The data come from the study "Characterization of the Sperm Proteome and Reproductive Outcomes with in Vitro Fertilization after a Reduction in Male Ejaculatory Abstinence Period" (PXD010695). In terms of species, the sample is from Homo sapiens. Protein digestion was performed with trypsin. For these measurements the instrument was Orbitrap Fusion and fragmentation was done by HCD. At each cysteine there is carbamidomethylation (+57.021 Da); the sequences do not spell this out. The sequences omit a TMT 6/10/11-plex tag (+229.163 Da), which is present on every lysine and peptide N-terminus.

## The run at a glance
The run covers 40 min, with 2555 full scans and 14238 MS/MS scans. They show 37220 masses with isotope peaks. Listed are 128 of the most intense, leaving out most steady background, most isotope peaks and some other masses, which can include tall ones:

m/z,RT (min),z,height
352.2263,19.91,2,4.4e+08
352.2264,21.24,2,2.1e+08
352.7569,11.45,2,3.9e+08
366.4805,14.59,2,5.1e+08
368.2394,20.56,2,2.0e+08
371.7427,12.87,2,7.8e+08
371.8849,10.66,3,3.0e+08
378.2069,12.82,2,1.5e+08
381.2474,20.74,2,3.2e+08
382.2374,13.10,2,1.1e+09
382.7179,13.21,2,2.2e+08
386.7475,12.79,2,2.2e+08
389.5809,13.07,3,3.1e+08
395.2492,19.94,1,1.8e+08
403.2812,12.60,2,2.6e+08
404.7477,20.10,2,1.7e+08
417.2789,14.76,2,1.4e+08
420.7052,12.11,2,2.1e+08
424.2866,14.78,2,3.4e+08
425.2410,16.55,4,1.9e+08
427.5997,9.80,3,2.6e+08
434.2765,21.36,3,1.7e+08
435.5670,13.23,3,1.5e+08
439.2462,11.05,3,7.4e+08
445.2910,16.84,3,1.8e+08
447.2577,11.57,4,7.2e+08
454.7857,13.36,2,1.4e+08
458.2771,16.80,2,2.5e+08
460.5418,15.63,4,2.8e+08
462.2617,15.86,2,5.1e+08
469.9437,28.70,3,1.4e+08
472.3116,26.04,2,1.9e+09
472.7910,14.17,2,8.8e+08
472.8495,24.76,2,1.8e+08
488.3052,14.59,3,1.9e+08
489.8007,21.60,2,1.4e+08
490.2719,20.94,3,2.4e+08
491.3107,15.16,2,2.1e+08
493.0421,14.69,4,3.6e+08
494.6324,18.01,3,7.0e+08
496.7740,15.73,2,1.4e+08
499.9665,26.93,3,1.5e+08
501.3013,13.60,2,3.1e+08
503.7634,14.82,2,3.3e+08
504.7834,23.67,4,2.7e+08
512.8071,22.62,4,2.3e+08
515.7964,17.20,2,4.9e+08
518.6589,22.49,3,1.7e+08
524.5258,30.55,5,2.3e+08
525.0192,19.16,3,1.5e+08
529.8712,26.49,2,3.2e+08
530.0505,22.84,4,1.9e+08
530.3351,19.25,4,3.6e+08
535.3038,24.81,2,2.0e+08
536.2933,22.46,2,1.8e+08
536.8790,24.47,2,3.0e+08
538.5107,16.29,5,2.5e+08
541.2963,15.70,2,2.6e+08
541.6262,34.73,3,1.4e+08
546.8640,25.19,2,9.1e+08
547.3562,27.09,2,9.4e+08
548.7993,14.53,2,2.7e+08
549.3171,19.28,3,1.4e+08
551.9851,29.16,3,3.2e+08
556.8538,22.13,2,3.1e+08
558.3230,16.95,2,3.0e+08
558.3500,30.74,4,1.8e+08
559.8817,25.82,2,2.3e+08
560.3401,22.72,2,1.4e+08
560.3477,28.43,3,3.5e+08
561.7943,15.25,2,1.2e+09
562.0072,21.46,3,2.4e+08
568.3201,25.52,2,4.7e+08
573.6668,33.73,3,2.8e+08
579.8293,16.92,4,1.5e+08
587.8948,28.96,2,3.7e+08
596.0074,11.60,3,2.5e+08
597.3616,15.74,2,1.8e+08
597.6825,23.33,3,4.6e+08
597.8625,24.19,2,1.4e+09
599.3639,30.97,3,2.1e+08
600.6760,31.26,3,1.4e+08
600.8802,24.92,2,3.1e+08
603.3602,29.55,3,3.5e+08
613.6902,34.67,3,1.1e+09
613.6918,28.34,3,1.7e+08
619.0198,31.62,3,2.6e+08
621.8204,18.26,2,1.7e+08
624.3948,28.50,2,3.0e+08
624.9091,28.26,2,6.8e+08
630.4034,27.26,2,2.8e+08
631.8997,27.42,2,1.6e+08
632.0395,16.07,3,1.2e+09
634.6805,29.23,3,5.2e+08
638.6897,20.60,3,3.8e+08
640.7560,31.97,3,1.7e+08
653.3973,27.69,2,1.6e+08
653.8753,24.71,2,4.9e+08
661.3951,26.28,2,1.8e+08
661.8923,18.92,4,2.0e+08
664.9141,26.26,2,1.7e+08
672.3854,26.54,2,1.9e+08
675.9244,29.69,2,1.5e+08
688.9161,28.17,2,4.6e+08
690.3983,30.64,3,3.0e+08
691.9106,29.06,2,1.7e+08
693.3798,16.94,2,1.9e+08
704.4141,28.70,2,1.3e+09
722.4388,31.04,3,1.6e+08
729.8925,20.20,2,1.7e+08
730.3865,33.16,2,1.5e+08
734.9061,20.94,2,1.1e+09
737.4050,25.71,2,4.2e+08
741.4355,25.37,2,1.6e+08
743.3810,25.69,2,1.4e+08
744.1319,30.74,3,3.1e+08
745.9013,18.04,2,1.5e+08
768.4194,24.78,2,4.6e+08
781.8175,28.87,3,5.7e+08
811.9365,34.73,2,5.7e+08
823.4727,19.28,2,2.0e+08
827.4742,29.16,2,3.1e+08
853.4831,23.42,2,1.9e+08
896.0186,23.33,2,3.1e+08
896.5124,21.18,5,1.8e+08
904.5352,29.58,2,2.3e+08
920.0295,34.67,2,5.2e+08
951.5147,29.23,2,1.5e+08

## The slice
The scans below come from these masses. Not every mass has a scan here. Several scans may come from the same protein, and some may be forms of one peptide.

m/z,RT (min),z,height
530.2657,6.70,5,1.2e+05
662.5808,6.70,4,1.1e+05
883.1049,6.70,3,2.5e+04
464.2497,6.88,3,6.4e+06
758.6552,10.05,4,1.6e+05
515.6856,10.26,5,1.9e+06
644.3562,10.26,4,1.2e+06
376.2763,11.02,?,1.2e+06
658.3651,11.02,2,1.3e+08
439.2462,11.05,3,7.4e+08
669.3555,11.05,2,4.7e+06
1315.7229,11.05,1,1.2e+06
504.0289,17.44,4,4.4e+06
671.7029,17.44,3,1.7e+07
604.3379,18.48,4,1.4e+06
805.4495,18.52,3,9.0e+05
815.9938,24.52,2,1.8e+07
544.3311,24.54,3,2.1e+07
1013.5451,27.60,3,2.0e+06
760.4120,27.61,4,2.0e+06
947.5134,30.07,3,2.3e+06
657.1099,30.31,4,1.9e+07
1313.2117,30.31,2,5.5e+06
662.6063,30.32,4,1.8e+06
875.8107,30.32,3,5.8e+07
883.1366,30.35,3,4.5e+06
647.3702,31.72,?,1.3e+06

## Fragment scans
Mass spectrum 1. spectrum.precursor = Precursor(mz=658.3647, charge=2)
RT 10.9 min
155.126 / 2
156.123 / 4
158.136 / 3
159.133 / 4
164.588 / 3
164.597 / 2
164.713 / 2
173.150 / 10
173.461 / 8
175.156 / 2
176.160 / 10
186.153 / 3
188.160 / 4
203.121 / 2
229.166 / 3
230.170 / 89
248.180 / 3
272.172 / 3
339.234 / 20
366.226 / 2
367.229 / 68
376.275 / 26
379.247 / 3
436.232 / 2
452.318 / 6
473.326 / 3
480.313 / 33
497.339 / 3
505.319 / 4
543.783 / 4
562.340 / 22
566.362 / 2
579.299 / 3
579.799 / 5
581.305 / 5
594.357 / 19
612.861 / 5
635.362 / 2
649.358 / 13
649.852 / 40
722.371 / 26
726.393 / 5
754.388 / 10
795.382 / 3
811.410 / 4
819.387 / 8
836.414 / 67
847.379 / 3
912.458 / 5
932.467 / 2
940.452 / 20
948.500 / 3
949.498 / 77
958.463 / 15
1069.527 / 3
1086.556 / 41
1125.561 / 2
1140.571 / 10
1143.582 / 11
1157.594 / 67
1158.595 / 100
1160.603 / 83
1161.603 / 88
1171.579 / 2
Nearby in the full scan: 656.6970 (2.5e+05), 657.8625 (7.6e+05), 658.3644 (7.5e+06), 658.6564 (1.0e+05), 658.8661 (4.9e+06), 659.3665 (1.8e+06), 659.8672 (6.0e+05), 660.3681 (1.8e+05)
Interpreted peaks: y1 (376.275); y2 (505.319); y3 (562.340); y4 (722.371); y5 (836.414); y6 (949.498); b1 (367.229); b2 (480.313); b3 (594.357); b4 (754.388); b5 (811.410); b6 (940.452); y5-NH3 (819.387); y6-NH3 (932.467); a1 (339.234); a2 (452.318); a3 (566.362); a4 (726.393); a6 (912.458); precursor-H2O++ (649.358); precursor-NH3++ (649.852); tag ion (230.170)
ID: HLNCGEK
Reliability: 99%
Source protein: Semenogelin-2 (SEMG2, Q02383)

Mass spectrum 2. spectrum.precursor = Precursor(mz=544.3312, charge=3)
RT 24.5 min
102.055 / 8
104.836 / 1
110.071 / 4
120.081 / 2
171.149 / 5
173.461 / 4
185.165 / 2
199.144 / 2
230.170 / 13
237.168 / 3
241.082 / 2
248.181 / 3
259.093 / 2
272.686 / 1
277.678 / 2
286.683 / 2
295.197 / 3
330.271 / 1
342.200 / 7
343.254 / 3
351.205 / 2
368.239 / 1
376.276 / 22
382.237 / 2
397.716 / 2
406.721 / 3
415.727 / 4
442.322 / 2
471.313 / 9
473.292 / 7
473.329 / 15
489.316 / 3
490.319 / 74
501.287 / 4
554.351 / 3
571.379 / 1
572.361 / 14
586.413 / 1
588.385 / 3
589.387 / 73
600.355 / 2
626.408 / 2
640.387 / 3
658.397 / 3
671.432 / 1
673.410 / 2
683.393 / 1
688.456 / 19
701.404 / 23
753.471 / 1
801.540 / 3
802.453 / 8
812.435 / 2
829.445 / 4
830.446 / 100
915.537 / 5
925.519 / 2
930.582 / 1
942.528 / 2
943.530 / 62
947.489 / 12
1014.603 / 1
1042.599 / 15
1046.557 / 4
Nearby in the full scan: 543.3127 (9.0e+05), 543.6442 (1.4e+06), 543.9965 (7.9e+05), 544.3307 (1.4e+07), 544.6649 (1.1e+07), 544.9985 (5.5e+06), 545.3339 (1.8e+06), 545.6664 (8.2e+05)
Interpreted peaks: y1 (376.276); y2 (490.319); y3 (589.387); y3++ (295.197); y4 (688.456); y5 (801.540); y6 (930.582); b1 (343.254); b2 (471.313); b3 (572.361); b4 (701.404); b5 (830.446); b6 (943.530); b7 (1042.599); y2-NH3 (473.292); y3-H2O (571.379); y3-NH3++ (286.683); y4-NH3 (671.432); b3-H2O (554.351); b4-H2O (683.393); b5-H2O (812.435); b6-H2O (925.519); a4 (673.410); a5 (802.453); a6 (915.537); a7 (1014.603); internal VV-CO (171.149); internal VV (199.144); internal EE-H2O (241.082); internal EE (259.093); internal ELV (342.200); imm. E (102.055); tag ion (230.170)
ID: LQTEELVVNK
Reliability: 99%
Source protein: Semenogelin-2 (SEMG2, Q02383)

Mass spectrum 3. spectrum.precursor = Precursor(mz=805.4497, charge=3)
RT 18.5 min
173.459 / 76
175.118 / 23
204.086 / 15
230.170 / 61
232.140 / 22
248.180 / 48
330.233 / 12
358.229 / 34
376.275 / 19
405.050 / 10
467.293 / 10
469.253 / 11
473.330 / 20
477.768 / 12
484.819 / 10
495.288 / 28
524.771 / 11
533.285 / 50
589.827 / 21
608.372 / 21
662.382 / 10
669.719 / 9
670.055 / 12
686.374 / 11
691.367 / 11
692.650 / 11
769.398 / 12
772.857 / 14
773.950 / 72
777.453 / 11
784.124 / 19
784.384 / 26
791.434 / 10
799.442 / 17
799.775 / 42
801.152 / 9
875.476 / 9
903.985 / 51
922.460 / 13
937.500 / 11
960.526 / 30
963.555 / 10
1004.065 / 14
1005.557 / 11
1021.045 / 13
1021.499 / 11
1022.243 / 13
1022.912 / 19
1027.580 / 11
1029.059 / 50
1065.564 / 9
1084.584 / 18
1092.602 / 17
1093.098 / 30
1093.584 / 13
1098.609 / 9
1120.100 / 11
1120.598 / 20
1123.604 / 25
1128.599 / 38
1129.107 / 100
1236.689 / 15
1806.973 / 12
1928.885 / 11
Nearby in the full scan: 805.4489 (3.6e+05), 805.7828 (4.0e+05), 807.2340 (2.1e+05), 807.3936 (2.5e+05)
Interpreted peaks: y1 (175.118); y2 (232.140); y7 (1123.604); y8 (1236.689); y13++ (875.476); y14 (1806.973); y14++ (903.985); y15++ (960.526); y16++ (1029.059); y16+++ (686.374); b1 (358.229); b2 (495.288); b3 (608.372); b7 (937.500); b7++ (469.253); b8 (1065.564); b8++ (533.285); b9++ (589.827); b13++ (963.555); b14++ (1027.580); b6-H2O (791.434); b8-NH3++ (524.771); a1 (330.233); a2 (467.293); precursor-H2O+++ (799.442); precursor-NH3+++ (799.775); tag ion (230.170)
ID: QHLGGSQQLLNYKQEGR
Reliability: 99%
Source protein: Semenogelin-2 (SEMG2, Q02383)

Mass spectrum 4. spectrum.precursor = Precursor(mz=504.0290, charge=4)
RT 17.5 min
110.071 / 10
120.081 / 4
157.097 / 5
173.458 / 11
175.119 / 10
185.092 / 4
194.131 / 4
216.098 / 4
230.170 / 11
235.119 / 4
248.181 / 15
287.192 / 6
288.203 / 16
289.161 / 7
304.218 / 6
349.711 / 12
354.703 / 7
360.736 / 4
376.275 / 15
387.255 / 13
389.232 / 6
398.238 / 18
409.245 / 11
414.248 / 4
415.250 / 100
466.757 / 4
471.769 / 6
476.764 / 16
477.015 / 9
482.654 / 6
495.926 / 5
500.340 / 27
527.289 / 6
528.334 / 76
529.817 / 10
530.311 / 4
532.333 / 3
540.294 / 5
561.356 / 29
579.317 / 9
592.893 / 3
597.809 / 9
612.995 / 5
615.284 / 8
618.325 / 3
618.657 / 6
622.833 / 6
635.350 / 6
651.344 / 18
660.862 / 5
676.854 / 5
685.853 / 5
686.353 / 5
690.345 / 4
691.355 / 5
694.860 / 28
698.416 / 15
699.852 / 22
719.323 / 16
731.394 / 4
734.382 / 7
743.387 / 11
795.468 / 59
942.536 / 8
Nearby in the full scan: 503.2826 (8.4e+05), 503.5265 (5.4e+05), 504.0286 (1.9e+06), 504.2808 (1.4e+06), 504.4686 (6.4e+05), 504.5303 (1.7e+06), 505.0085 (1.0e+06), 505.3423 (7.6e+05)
Interpreted peaks: y1 (376.275); y3 (561.356); y4 (698.416); y4++ (349.711); y5 (795.468); y5++ (398.238); y6 (942.536); y6++ (471.769); y8++ (579.317); y9++ (622.833); y10++ (651.344); y11++ (694.860); y12++ (743.387); y12+++ (495.926); b1 (287.192); b2 (415.250); b3 (528.334); y7-NH3++ (527.289); y11-H2O++ (685.853); y11-NH3++ (686.353); y12-H2O++ (734.382); a2 (387.255); a3 (500.340); internal PS-CO (157.097); internal PS (185.092); internal SQ (216.098); internal PH (235.119); imm. H (110.071); imm. F (120.081); tag ion (230.170)
ID: GQLPSGSSQFPHGQK
Reliability: 99%
Source protein: Semenogelin-2 (SEMG2, Q02383)

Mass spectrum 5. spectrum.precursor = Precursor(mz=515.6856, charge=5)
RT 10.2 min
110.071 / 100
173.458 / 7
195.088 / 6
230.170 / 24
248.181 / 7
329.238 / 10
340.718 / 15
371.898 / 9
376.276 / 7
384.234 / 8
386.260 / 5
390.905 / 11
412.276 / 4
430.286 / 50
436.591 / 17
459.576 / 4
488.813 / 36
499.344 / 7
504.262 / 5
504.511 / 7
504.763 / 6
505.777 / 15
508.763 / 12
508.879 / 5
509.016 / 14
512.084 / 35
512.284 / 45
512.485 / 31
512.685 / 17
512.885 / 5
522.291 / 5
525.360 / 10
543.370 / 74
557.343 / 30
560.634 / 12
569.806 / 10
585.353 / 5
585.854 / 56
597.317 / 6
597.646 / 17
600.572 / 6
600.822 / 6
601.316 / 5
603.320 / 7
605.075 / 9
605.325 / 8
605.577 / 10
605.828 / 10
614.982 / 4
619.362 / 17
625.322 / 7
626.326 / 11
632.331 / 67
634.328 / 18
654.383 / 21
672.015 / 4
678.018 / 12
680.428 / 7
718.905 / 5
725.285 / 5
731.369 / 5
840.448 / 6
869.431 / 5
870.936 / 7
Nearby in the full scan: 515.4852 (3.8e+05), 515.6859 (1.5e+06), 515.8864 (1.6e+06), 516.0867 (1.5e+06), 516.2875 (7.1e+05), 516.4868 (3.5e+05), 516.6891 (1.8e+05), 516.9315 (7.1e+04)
Interpreted peaks: y1 (376.276); y3 (619.362); y4++ (488.813); y5++ (557.343); y5+++ (371.898); y6++ (585.854); y6+++ (390.905); y7++ (654.383); y7+++ (436.591); y8++ (718.905); y9+++ (522.291); y10++ (840.448); y10+++ (560.634); y11+++ (603.320); y12+++ (632.331); y13+++ (678.018); b1 (329.238); b2 (430.286); b3 (543.370); b4 (680.428); b4++ (340.718); b5++ (384.234); b7++ (505.777); b8++ (569.806); b9++ (634.328); b11++ (731.369); b2-H2O (412.276); b3-H2O (525.360); b9-H2O++ (625.322); precursor-H2O^5 (512.084); precursor-NH3^5 (512.284); internal HG (195.088); imm. H (110.071); tag ion (230.170); precursor-NH3^5 13C (512.485); precursor-NH3^5 13C2 (512.685); precursor-NH3^5 13C3 (512.885)
ID: VTIHSQDQEHGHKENK
Reliability: 99%
Source protein: Semenogelin-2 (SEMG2, Q02383)

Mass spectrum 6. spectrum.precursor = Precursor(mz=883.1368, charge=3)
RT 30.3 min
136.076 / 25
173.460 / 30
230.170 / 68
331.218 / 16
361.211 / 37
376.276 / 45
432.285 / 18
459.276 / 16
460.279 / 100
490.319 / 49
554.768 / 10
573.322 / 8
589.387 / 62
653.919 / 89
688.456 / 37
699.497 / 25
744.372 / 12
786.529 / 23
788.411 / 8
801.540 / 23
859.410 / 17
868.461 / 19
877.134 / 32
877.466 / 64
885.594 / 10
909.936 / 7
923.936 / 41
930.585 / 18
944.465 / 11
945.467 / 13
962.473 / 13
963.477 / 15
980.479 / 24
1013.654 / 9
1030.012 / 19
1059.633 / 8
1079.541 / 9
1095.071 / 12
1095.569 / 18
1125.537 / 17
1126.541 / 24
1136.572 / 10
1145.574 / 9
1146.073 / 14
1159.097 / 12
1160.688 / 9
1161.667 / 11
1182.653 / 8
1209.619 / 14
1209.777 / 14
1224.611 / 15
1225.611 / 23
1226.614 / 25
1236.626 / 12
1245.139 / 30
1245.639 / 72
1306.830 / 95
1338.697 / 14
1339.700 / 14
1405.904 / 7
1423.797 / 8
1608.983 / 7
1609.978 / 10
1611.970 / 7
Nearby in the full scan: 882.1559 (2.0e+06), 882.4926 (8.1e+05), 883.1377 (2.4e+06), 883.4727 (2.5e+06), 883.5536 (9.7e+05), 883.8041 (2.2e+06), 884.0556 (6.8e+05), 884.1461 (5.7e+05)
Compared with scan 2, the neutral mass is about 1016.42 Da heavier. The peaks in common include scan 2's y1, y2, y3, y4, y5 and y6.
Interpreted peaks: y1 (376.276); y2 (490.319); y3 (589.387); y4 (688.456); y5 (801.540); y6 (930.585); y8 (1182.653); y10 (1423.797); y18++ (1095.071); y19++ (1159.097); b1 (331.218); b2 (459.276); b4 (573.322); b6 (788.411); b8 (962.473); b9 (1125.537); b10 (1224.611); b8-H2O (944.465); precursor-H2O+++ (877.134); precursor-NH3+++ (877.466); imm. Y (136.076); tag ion (230.170); b8-H2O 13C (945.467); b8 13C (963.477); y18++ 13C (1095.569)
ID: TQGGSQSSYVLQTEELVVNK, carrying a sodium ion in place of a proton (+21.982 Da) at an undetermined site
Reliability: 90%
Source protein: Semenogelin-2 (SEMG2, Q02383)

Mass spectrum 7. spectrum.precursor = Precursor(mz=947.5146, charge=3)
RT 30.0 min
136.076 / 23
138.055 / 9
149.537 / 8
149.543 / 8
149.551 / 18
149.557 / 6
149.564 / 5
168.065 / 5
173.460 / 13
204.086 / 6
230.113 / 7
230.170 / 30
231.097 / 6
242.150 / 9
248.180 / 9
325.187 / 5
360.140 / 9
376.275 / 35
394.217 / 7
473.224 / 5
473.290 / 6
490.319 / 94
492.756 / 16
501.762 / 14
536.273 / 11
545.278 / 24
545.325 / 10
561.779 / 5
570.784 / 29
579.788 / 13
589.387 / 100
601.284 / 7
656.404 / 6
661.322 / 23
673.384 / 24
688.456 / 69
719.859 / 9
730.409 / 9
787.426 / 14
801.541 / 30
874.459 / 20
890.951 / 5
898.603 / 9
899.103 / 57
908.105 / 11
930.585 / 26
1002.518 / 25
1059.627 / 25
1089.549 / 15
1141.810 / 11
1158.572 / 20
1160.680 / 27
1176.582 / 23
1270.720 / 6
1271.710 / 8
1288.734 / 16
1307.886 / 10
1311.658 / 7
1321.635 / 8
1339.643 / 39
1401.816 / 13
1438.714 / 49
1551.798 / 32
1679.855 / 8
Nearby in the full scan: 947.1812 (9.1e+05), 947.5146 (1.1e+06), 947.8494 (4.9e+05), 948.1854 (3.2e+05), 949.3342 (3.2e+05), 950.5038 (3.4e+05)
Interpreted peaks: y1 (376.275); y2 (490.319); y3 (589.387); y4 (688.456); y5 (801.541); y6 (930.585); y7 (1059.627); y8 (1160.680); y9 (1288.734); y10 (1401.816); b4 (673.384); b5 (730.409); b6 (787.426); b6++ (394.217); b7 (874.459); b8 (1002.518); b8++ (501.762); b9 (1089.549); b9++ (545.278); b10 (1176.582); b11 (1339.643); b12 (1438.714); b12++ (719.859); b13 (1551.798); b14 (1679.855); b15++ (890.951); y2-NH3 (473.290); y9-H2O (1270.720); y9-NH3 (1271.710); b8-H2O++ (492.756); b9-H2O++ (536.273); b10-H2O (1158.572); b10-H2O++ (579.788); b11-H2O (1321.635); b11-H2O++ (661.322); a11 (1311.658); internal QT (230.113); internal TQ[Deamidated] (231.097); internal LQ (242.150); internal TEE (360.140); internal TEEL (473.224); imm. Y (136.076); tag ion (230.170)
ID: GRTQ[Deamidated]GGSQSSYVLQTEELVVNK at M+1
Reliability: 90%
Source protein: Semenogelin-2 (SEMG2, Q02383)

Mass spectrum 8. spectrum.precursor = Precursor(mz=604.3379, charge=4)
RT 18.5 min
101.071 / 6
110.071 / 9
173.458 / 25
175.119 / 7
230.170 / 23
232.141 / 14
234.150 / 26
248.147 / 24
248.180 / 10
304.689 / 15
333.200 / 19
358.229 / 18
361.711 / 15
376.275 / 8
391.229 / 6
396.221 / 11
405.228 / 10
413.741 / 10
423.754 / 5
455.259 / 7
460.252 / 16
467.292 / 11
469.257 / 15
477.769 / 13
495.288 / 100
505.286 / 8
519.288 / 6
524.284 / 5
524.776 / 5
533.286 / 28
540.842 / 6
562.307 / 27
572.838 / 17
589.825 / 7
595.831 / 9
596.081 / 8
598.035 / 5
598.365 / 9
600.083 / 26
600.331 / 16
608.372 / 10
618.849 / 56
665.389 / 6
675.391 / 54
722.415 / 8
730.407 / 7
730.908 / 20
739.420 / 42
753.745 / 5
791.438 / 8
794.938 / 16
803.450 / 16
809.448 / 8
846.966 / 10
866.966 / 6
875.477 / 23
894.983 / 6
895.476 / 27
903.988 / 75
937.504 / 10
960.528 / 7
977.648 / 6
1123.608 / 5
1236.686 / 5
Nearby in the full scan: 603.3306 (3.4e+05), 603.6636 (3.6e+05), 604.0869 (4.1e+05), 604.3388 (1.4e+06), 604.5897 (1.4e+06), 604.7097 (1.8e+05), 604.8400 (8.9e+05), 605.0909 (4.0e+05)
The same neutral mass as scan 3, at another charge and at about the same time. Recurring here: scan 3's b9++, y1, y2, y7, y8, y13++, y14++ and y15++.
Interpreted peaks: y1 (175.119); y2 (232.141); y5++ (423.754); y6++ (505.286); y7 (1123.608); y7++ (562.307); y8 (1236.686); y8++ (618.849); y9++ (675.391); y10++ (739.420); y11++ (803.450); y12++ (846.966); y13++ (875.477); y14++ (903.988); y15++ (960.528); b1 (358.229); b2 (495.288); b2++ (248.147); b3 (608.372); b3++ (304.689); b4 (665.389); b4++ (333.200); b5 (722.415); b5++ (361.711); b6 (809.448); b6++ (405.228); b7 (937.504); b7++ (469.257); b8++ (533.286); b9++ (589.825); y10-NH3++ (730.908); y11-NH3++ (794.938); y13-NH3++ (866.966); y14-H2O++ (894.983); y14-NH3++ (895.476); b6-H2O (791.438); b6-H2O++ (396.221); b7-H2O++ (460.252); b8-H2O++ (524.284); b8-NH3++ (524.776); a2 (467.292); precursor-NH3++++ (600.083); imm. Q (101.071); imm. H (110.071); tag ion (230.170); precursor-NH3++++ 13C (600.331)
ID: QHLGGSQQLLNYKQEGR
Reliability: 99%
Source protein: Semenogelin-2 (SEMG2, Q02383)

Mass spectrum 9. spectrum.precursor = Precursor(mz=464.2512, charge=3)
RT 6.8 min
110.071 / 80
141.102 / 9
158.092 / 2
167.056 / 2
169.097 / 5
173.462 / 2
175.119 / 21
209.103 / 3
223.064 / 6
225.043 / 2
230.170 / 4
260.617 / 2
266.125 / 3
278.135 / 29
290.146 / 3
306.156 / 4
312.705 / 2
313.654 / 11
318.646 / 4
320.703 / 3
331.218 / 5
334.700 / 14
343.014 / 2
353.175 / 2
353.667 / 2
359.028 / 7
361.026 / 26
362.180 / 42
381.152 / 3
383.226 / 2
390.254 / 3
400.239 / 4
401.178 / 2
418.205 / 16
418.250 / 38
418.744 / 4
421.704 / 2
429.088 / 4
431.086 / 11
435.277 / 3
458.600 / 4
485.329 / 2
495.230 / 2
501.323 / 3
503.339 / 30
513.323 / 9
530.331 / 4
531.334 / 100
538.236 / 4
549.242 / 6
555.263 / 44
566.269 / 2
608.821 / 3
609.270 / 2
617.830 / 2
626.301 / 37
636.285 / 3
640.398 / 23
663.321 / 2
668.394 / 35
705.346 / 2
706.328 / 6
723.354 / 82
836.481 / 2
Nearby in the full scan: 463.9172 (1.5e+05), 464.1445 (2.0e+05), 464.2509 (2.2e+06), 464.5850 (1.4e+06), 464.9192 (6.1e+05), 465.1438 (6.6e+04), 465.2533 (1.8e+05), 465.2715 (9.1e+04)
Interpreted peaks: y1 (175.119); y2 (290.146); y3 (418.205); y4 (555.263); y4++ (278.135); y5 (626.301); y5++ (313.654); y6 (723.354); y6++ (362.180); b1 (331.218); b2 (418.250); b3 (531.334); b4 (668.394); b4++ (334.700); b5++ (383.226); b6 (836.481); b6++ (418.744); b9++ (608.821); y1-NH3 (158.092); y3-NH3 (401.178); y4-NH3 (538.236); y5-NH3 (609.270); y6-H2O (705.346); y6-NH3 (706.328); y6-H2O++ (353.175); y6-NH3++ (353.667); y7-H2O++ (421.704); b2-H2O (400.239); b3-H2O (513.323); a2 (390.254); a3 (503.339); a4 (640.398); internal PA-CO (141.102); internal PA (169.097); internal AH (209.103); internal HQ (266.125); internal HPA (306.156); internal HQD (381.152); internal PAHQD (549.242); imm. H (110.071); tag ion (230.170)
ID: TSLHPAHQDR
Reliability: 99%
Source protein: Semenogelin-2 (SEMG2, Q02383)

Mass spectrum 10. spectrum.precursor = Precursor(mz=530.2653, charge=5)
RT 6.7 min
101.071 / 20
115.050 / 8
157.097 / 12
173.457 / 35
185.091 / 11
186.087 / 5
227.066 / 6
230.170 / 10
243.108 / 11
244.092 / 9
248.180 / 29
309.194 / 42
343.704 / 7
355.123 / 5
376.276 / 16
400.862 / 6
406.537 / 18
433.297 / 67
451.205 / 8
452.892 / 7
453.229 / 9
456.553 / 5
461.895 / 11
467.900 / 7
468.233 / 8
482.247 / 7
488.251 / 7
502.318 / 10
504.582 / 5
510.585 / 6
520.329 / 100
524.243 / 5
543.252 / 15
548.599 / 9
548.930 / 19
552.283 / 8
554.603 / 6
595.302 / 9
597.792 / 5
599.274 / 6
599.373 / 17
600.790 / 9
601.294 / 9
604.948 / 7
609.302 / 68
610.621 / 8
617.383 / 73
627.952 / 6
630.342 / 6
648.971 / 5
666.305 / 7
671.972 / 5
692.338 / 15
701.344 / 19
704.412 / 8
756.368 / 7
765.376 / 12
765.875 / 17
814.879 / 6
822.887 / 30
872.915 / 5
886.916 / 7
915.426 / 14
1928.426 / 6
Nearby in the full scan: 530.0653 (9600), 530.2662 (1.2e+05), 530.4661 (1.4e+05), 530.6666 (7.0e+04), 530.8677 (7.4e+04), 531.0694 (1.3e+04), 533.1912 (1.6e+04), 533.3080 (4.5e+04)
Interpreted peaks: y1 (376.276); y2 (433.297); y3 (520.329); y4 (617.383); y4++ (309.194); y5 (704.412); b8++ (488.251); b9++ (552.283); b10++ (609.302); b10+++ (406.537); b12++ (701.344); b12+++ (467.900); b13++ (765.376); b13+++ (510.585); b14++ (822.887); b14+++ (548.930); b15++ (886.916); b16++ (915.426); b16+++ (610.621); y3-H2O (502.318); y4-H2O (599.373); y5-H2O++ (343.704); b10-NH3++ (600.790); b12-H2O++ (692.338); b13-H2O++ (756.368); internal PS-CO (157.097); internal PS (185.091); internal GQ (186.087); internal QN (243.108); internal QD (244.092); imm. Q (101.071); tag ion (230.170); b12+++ 13C (468.233); b10-NH3++ 13C (601.294); b13++ 13C (765.875)
ID: GGQAHHGTQNPSQDQGNSPSGK
Reliability: 99%
Source protein: Semenogelin-2 (SEMG2, Q02383)

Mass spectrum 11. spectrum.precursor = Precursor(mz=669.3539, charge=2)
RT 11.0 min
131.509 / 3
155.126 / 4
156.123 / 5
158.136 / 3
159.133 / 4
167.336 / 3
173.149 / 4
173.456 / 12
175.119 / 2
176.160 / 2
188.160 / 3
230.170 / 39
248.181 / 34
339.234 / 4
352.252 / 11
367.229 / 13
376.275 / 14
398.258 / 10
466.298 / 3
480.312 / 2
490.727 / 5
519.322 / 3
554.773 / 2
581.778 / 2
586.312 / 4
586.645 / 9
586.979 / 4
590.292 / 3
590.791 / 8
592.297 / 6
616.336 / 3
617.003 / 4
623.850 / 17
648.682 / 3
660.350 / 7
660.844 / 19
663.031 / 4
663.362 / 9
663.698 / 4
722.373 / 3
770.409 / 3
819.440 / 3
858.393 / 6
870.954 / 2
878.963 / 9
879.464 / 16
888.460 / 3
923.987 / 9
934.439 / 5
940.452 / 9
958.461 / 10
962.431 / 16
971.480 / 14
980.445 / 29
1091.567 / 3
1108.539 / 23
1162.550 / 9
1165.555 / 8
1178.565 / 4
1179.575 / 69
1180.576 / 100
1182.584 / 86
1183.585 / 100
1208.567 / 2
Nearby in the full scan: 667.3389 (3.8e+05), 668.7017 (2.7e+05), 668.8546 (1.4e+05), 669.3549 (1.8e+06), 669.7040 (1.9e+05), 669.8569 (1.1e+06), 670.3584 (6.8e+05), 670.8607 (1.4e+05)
Interpreted peaks: no assignments
ID: not identified

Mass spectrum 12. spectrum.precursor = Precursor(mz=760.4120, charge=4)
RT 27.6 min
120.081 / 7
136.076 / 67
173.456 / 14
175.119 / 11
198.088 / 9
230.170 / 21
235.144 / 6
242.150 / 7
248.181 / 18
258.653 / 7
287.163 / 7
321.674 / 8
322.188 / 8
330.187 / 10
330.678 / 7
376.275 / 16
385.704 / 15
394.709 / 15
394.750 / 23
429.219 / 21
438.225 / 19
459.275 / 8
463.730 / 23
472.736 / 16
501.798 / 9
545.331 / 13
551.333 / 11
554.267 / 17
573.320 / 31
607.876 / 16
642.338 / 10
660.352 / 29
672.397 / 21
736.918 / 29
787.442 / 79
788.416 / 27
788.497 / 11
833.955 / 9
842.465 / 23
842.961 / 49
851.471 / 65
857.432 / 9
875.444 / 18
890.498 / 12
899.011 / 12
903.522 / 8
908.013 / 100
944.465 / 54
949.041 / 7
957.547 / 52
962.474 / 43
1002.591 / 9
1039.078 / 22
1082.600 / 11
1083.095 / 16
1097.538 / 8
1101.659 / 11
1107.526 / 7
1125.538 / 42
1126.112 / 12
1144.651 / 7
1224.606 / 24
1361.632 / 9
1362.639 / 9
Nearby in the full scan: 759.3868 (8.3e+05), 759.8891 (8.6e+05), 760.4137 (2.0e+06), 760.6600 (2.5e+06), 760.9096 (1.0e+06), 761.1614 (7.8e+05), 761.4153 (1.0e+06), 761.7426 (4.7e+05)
Relative to scan 6, the neutral mass is about 391.23 Da heavier. Shared peaks include scan 6's b2, b4, b6, b8, b9 and b10.
Interpreted peaks: y1 (175.119); y4 (788.497); y4++ (394.750); y5 (903.522); y6 (1002.591); y6++ (501.798); y7 (1101.659); y7++ (551.333); y8++ (607.876); y9++ (672.397); y10++ (736.918); y11++ (787.442); y12++ (851.471); y13++ (908.013); y14++ (957.547); y15++ (1039.078); y16++ (1082.600); y17++ (1126.112); b2 (459.275); b4 (573.320); b5 (660.352); b6 (788.416); b7 (875.444); b8 (962.474); b9 (1125.538); b10 (1224.606); y12-H2O++ (842.465); y12-NH3++ (842.961); y13-H2O++ (899.011); y14-NH3++ (949.041); b5-H2O (642.338); b7-H2O (857.432); b8-H2O (944.465); b9-H2O (1107.526); a9 (1097.538); internal LQ (242.150); imm. Y (136.076); tag ion (230.170); y16++ 13C (1083.095)
ID: TQGGSQSSYVLQTEELVVN[Deamidated]KQQR
Reliability: 99%
Source protein: Semenogelin-2 (SEMG2, Q02383)

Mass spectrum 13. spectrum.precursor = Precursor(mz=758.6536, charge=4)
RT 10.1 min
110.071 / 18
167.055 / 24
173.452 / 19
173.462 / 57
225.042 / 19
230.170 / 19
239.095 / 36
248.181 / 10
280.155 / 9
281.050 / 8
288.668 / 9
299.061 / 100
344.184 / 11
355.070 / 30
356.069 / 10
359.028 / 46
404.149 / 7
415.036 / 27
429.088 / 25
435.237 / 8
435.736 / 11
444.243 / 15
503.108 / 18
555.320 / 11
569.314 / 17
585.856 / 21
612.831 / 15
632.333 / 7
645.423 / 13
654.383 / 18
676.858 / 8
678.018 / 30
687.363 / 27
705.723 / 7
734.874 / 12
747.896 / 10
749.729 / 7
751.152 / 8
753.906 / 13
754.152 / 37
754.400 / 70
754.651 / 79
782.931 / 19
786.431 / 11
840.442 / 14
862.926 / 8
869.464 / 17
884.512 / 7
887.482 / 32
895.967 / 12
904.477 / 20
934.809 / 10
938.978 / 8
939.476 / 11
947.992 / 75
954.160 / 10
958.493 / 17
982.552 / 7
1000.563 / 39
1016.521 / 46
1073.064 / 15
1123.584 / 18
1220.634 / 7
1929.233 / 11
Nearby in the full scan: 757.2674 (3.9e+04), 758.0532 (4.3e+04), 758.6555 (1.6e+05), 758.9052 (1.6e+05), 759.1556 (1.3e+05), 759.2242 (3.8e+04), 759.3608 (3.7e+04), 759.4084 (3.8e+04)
Against scan 5, the neutral mass is about 457.19 Da heavier. The peaks in common include scan 5's y6++, y7++, y10++, y12+++ and y13+++. Shifted by that mass, divided by the ion's charge: that scan's b1 to 786.431 (b5 here), b2 to 887.482 (b6 here), b3 to 1000.563 (b7 here), b4++ to 569.314 (b8++ here), b5++ to 612.831 (b9++ here).
Interpreted peaks: y6++ (585.856); y7++ (654.383); y9++ (782.931); y10++ (840.442); y11++ (904.477); y12++ (947.992); y12+++ (632.333); y13++ (1016.521); y13+++ (678.018); y14++ (1073.064); y15++ (1123.584); b4 (687.363); b5 (786.431); b6 (887.482); b7 (1000.563); b8++ (569.314); b9++ (612.831); b10++ (676.858); b13++ (862.926); y11-NH3++ (895.967); y12-NH3++ (939.476); b6-H2O (869.464); b7-H2O (982.552); precursor-H2O++++ (754.152); precursor-NH3++++ (754.400); imm. H (110.071); tag ion (230.170); precursor-NH3++++ 13C (754.651)
ID: SQNQVTIHSQDQEHGHKENK
Reliability: 99%
Source protein: Semenogelin-2 (SEMG2, Q02383)

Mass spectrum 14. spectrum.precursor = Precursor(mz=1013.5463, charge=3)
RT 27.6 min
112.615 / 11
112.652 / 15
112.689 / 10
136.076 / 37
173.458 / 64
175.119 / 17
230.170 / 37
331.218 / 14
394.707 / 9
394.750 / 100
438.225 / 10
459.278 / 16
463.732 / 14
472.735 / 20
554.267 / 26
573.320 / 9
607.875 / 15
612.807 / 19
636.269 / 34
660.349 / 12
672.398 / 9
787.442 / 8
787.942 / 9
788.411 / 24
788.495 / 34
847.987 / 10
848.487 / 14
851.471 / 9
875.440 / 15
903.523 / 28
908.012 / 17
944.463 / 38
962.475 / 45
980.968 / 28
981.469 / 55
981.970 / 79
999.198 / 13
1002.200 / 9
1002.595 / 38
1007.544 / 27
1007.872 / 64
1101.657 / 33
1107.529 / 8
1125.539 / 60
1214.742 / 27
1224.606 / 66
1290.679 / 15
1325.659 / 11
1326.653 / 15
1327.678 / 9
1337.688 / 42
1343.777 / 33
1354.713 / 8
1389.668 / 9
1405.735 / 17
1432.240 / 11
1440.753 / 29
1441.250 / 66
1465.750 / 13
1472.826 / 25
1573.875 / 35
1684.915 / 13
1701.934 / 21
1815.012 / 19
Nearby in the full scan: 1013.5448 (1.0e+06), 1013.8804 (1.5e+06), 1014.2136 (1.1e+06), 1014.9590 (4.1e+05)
Same neutral mass as scan 12, at another charge and at about the same time. Recurring here: that scan's y5, y6, y7, y8++, y9++, y11++, y12++ and y13++.
Interpreted peaks: y1 (175.119); y4 (788.495); y4++ (394.750); y5 (903.523); y6 (1002.595); y7 (1101.657); y8 (1214.742); y8++ (607.875); y9 (1343.777); y9++ (672.398); y10 (1472.826); y11 (1573.875); y11++ (787.442); y12 (1701.934); y12++ (851.471); y13 (1815.012); y13++ (908.012); y21++ (1290.679); y22++ (1354.713); b1 (331.218); b2 (459.278); b4 (573.320); b5 (660.349); b6 (788.411); b7 (875.440); b8 (962.475); b9 (1125.539); b10 (1224.606); b11 (1337.688); b12 (1465.750); y12-NH3 (1684.915); b8-H2O (944.463); b9-H2O (1107.529); precursor-H2O+++ (1007.544); precursor-NH3+++ (1007.872); imm. Y (136.076); tag ion (230.170); y11++ 13C (787.942)
ID: TQGGSQSSYVLQTEELVVN[Deamidated]KQQR
Reliability: 99%
Source protein: Semenogelin-2 (SEMG2, Q02383)

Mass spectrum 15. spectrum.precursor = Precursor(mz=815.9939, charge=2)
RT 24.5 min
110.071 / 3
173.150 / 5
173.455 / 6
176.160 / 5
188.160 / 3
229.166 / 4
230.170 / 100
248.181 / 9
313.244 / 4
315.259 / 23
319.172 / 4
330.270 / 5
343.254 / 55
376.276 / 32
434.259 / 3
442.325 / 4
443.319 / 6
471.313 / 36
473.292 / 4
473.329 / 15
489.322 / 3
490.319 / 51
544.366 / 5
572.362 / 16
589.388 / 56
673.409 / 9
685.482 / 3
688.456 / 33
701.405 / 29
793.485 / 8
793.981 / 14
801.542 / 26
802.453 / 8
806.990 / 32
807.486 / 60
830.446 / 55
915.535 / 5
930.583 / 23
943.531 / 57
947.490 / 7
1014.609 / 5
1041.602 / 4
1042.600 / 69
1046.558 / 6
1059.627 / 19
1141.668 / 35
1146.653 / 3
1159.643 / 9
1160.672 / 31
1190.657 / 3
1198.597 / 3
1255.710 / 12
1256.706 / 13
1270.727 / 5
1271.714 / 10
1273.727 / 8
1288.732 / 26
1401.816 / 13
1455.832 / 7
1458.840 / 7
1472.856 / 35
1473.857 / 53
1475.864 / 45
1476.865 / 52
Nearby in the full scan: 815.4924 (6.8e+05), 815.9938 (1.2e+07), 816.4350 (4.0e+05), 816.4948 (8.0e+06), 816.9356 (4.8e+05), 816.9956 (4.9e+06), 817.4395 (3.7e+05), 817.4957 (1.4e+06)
Same neutral mass as scan 2, in a different charge state and at about the same time. Shared peaks include that scan's b6, b7, y1, y2, y3, y4, y5 and y6.
Interpreted peaks: y1 (376.276); y2 (490.319); y3 (589.388); y4 (688.456); y5 (801.542); y6 (930.583); y7 (1059.627); y8 (1160.672); y9 (1288.732); b1 (343.254); b2 (471.313); b3 (572.362); b4 (701.405); b5 (830.446); b6 (943.531); b7 (1042.600); b8 (1141.668); b9 (1255.710); y2-NH3 (473.292); y9-H2O (1270.727); y9-NH3 (1271.714); a1 (315.259); a2 (443.319); a3 (544.366); a4 (673.409); a5 (802.453); a6 (915.535); a7 (1014.609); precursor-H2O++ (806.990); precursor-NH3++ (807.486); tag ion (230.170); b9 13C (1256.706)
ID: LQTEELVVNK
Reliability: 99%
Source protein: Semenogelin-2 (SEMG2, Q02383)

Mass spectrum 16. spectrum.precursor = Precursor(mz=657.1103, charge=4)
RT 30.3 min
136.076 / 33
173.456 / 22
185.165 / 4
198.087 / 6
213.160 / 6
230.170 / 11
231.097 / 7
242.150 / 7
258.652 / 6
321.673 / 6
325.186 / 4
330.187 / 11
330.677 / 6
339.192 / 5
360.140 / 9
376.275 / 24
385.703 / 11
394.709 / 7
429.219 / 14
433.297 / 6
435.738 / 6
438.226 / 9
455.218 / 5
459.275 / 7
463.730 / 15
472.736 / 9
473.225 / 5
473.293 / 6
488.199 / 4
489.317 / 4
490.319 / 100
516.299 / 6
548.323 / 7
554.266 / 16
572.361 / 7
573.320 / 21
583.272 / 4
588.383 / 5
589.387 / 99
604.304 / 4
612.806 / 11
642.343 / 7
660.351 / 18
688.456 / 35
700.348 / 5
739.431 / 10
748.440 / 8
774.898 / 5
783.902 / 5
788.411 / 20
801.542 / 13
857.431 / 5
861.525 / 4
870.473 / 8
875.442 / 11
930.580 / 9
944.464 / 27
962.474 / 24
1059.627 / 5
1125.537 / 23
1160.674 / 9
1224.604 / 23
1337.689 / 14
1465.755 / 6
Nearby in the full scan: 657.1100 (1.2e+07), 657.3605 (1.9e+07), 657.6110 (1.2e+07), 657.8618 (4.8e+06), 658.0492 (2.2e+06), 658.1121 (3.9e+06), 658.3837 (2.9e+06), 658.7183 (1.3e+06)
Relative to scan 6, this peptide measures about 21.98 Da lighter. Recurring here: that scan's b9, b10, y1, y2, y3, y4, y5 and y6. Moved by the same mass: that scan's y8 to 1160.674.
Interpreted peaks: y1 (376.275); y2 (490.319); y3 (589.387); y4 (688.456); y5 (801.542); y6 (930.580); y7 (1059.627); y8 (1160.674); b2 (459.275); b3 (516.299); b4 (573.320); b5 (660.351); b6 (788.411); b7 (875.442); b8 (962.474); b9 (1125.537); b10 (1224.604); b11 (1337.689); b12 (1465.755); y2-NH3 (473.293); y3-NH3 (572.361); b5-H2O (642.343); b7-H2O (857.431); b8-H2O (944.464); internal VL-CO (185.165); internal VL (213.160); internal TE (231.097); internal LQ (242.150); internal TEE (360.140); internal TEEL (473.225); internal QTEE (488.199); imm. Y (136.076); tag ion (230.170)
ID: TQGGSQSSYVLQTEELVVNK
Reliability: 99%
Source protein: Semenogelin-2 (SEMG2, Q02383)

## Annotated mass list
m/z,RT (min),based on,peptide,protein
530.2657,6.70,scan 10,GGQAHHGTQNPSQDQGNSPSGK,SEMG2
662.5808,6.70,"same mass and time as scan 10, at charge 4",GGQAHHGTQNPSQDQGNSPSGK,SEMG2
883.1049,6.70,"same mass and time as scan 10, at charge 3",GGQAHHGTQNPSQDQGNSPSGK,SEMG2
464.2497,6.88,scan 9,TSLHPAHQDR,SEMG2
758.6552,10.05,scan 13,SQNQVTIHSQDQEHGHKENK,SEMG2
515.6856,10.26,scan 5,VTIHSQDQEHGHKENK,SEMG2
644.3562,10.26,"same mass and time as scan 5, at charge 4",VTIHSQDQEHGHKENK,SEMG2
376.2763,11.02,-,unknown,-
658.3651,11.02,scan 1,HLNCGEK,SEMG2
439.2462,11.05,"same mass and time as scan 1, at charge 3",HLNCGEK,SEMG2
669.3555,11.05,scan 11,unknown,-
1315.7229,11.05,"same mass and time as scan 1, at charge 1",HLNCGEK,SEMG2
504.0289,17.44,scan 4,GQLPSGSSQFPHGQK,SEMG2
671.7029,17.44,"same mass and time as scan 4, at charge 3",GQLPSGSSQFPHGQK,SEMG2
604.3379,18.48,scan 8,QHLGGSQQLLNYKQEGR,SEMG2
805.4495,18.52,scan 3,QHLGGSQQLLNYKQEGR,SEMG2
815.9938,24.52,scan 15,LQTEELVVNK,SEMG2
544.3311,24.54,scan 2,LQTEELVVNK,SEMG2
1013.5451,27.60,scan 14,TQGGSQSSYVLQTEELVVN[Deamidated]KQQR,SEMG2
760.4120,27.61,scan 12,TQGGSQSSYVLQTEELVVN[Deamidated]KQQR,SEMG2
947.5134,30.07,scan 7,GRTQ[Deamidated]GGSQSSYVLQTEELVVNK at M+1,SEMG2
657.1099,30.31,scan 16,TQGGSQSSYVLQTEELVVNK,SEMG2
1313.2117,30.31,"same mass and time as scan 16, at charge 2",TQGGSQSSYVLQTEELVVNK,SEMG2
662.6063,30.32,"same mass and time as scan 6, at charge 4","TQGGSQSSYVLQTEELVVNK, carrying a sodium ion in place of a proton (+21.982 Da) at an undetermined site",SEMG2
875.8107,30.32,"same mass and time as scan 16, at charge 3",TQGGSQSSYVLQTEELVVNK,SEMG2
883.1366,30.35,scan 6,"TQGGSQSSYVLQTEELVVNK plus a sodium ion in place of a proton (+21.982 Da), site not determined",SEMG2
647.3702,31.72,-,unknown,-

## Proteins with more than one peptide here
- Scans 1, 2, 3, 4, 5, 6, 7, 8, 9, 10, 12, 13, 14, 15 and 16: 11 peptides of Semenogelin-2 (SEMG2, Q02383). These scans cover residues 30-44, 98-114, 132-153, 184-208, 236-245, 326-345 and 357-363 of its 582 residues.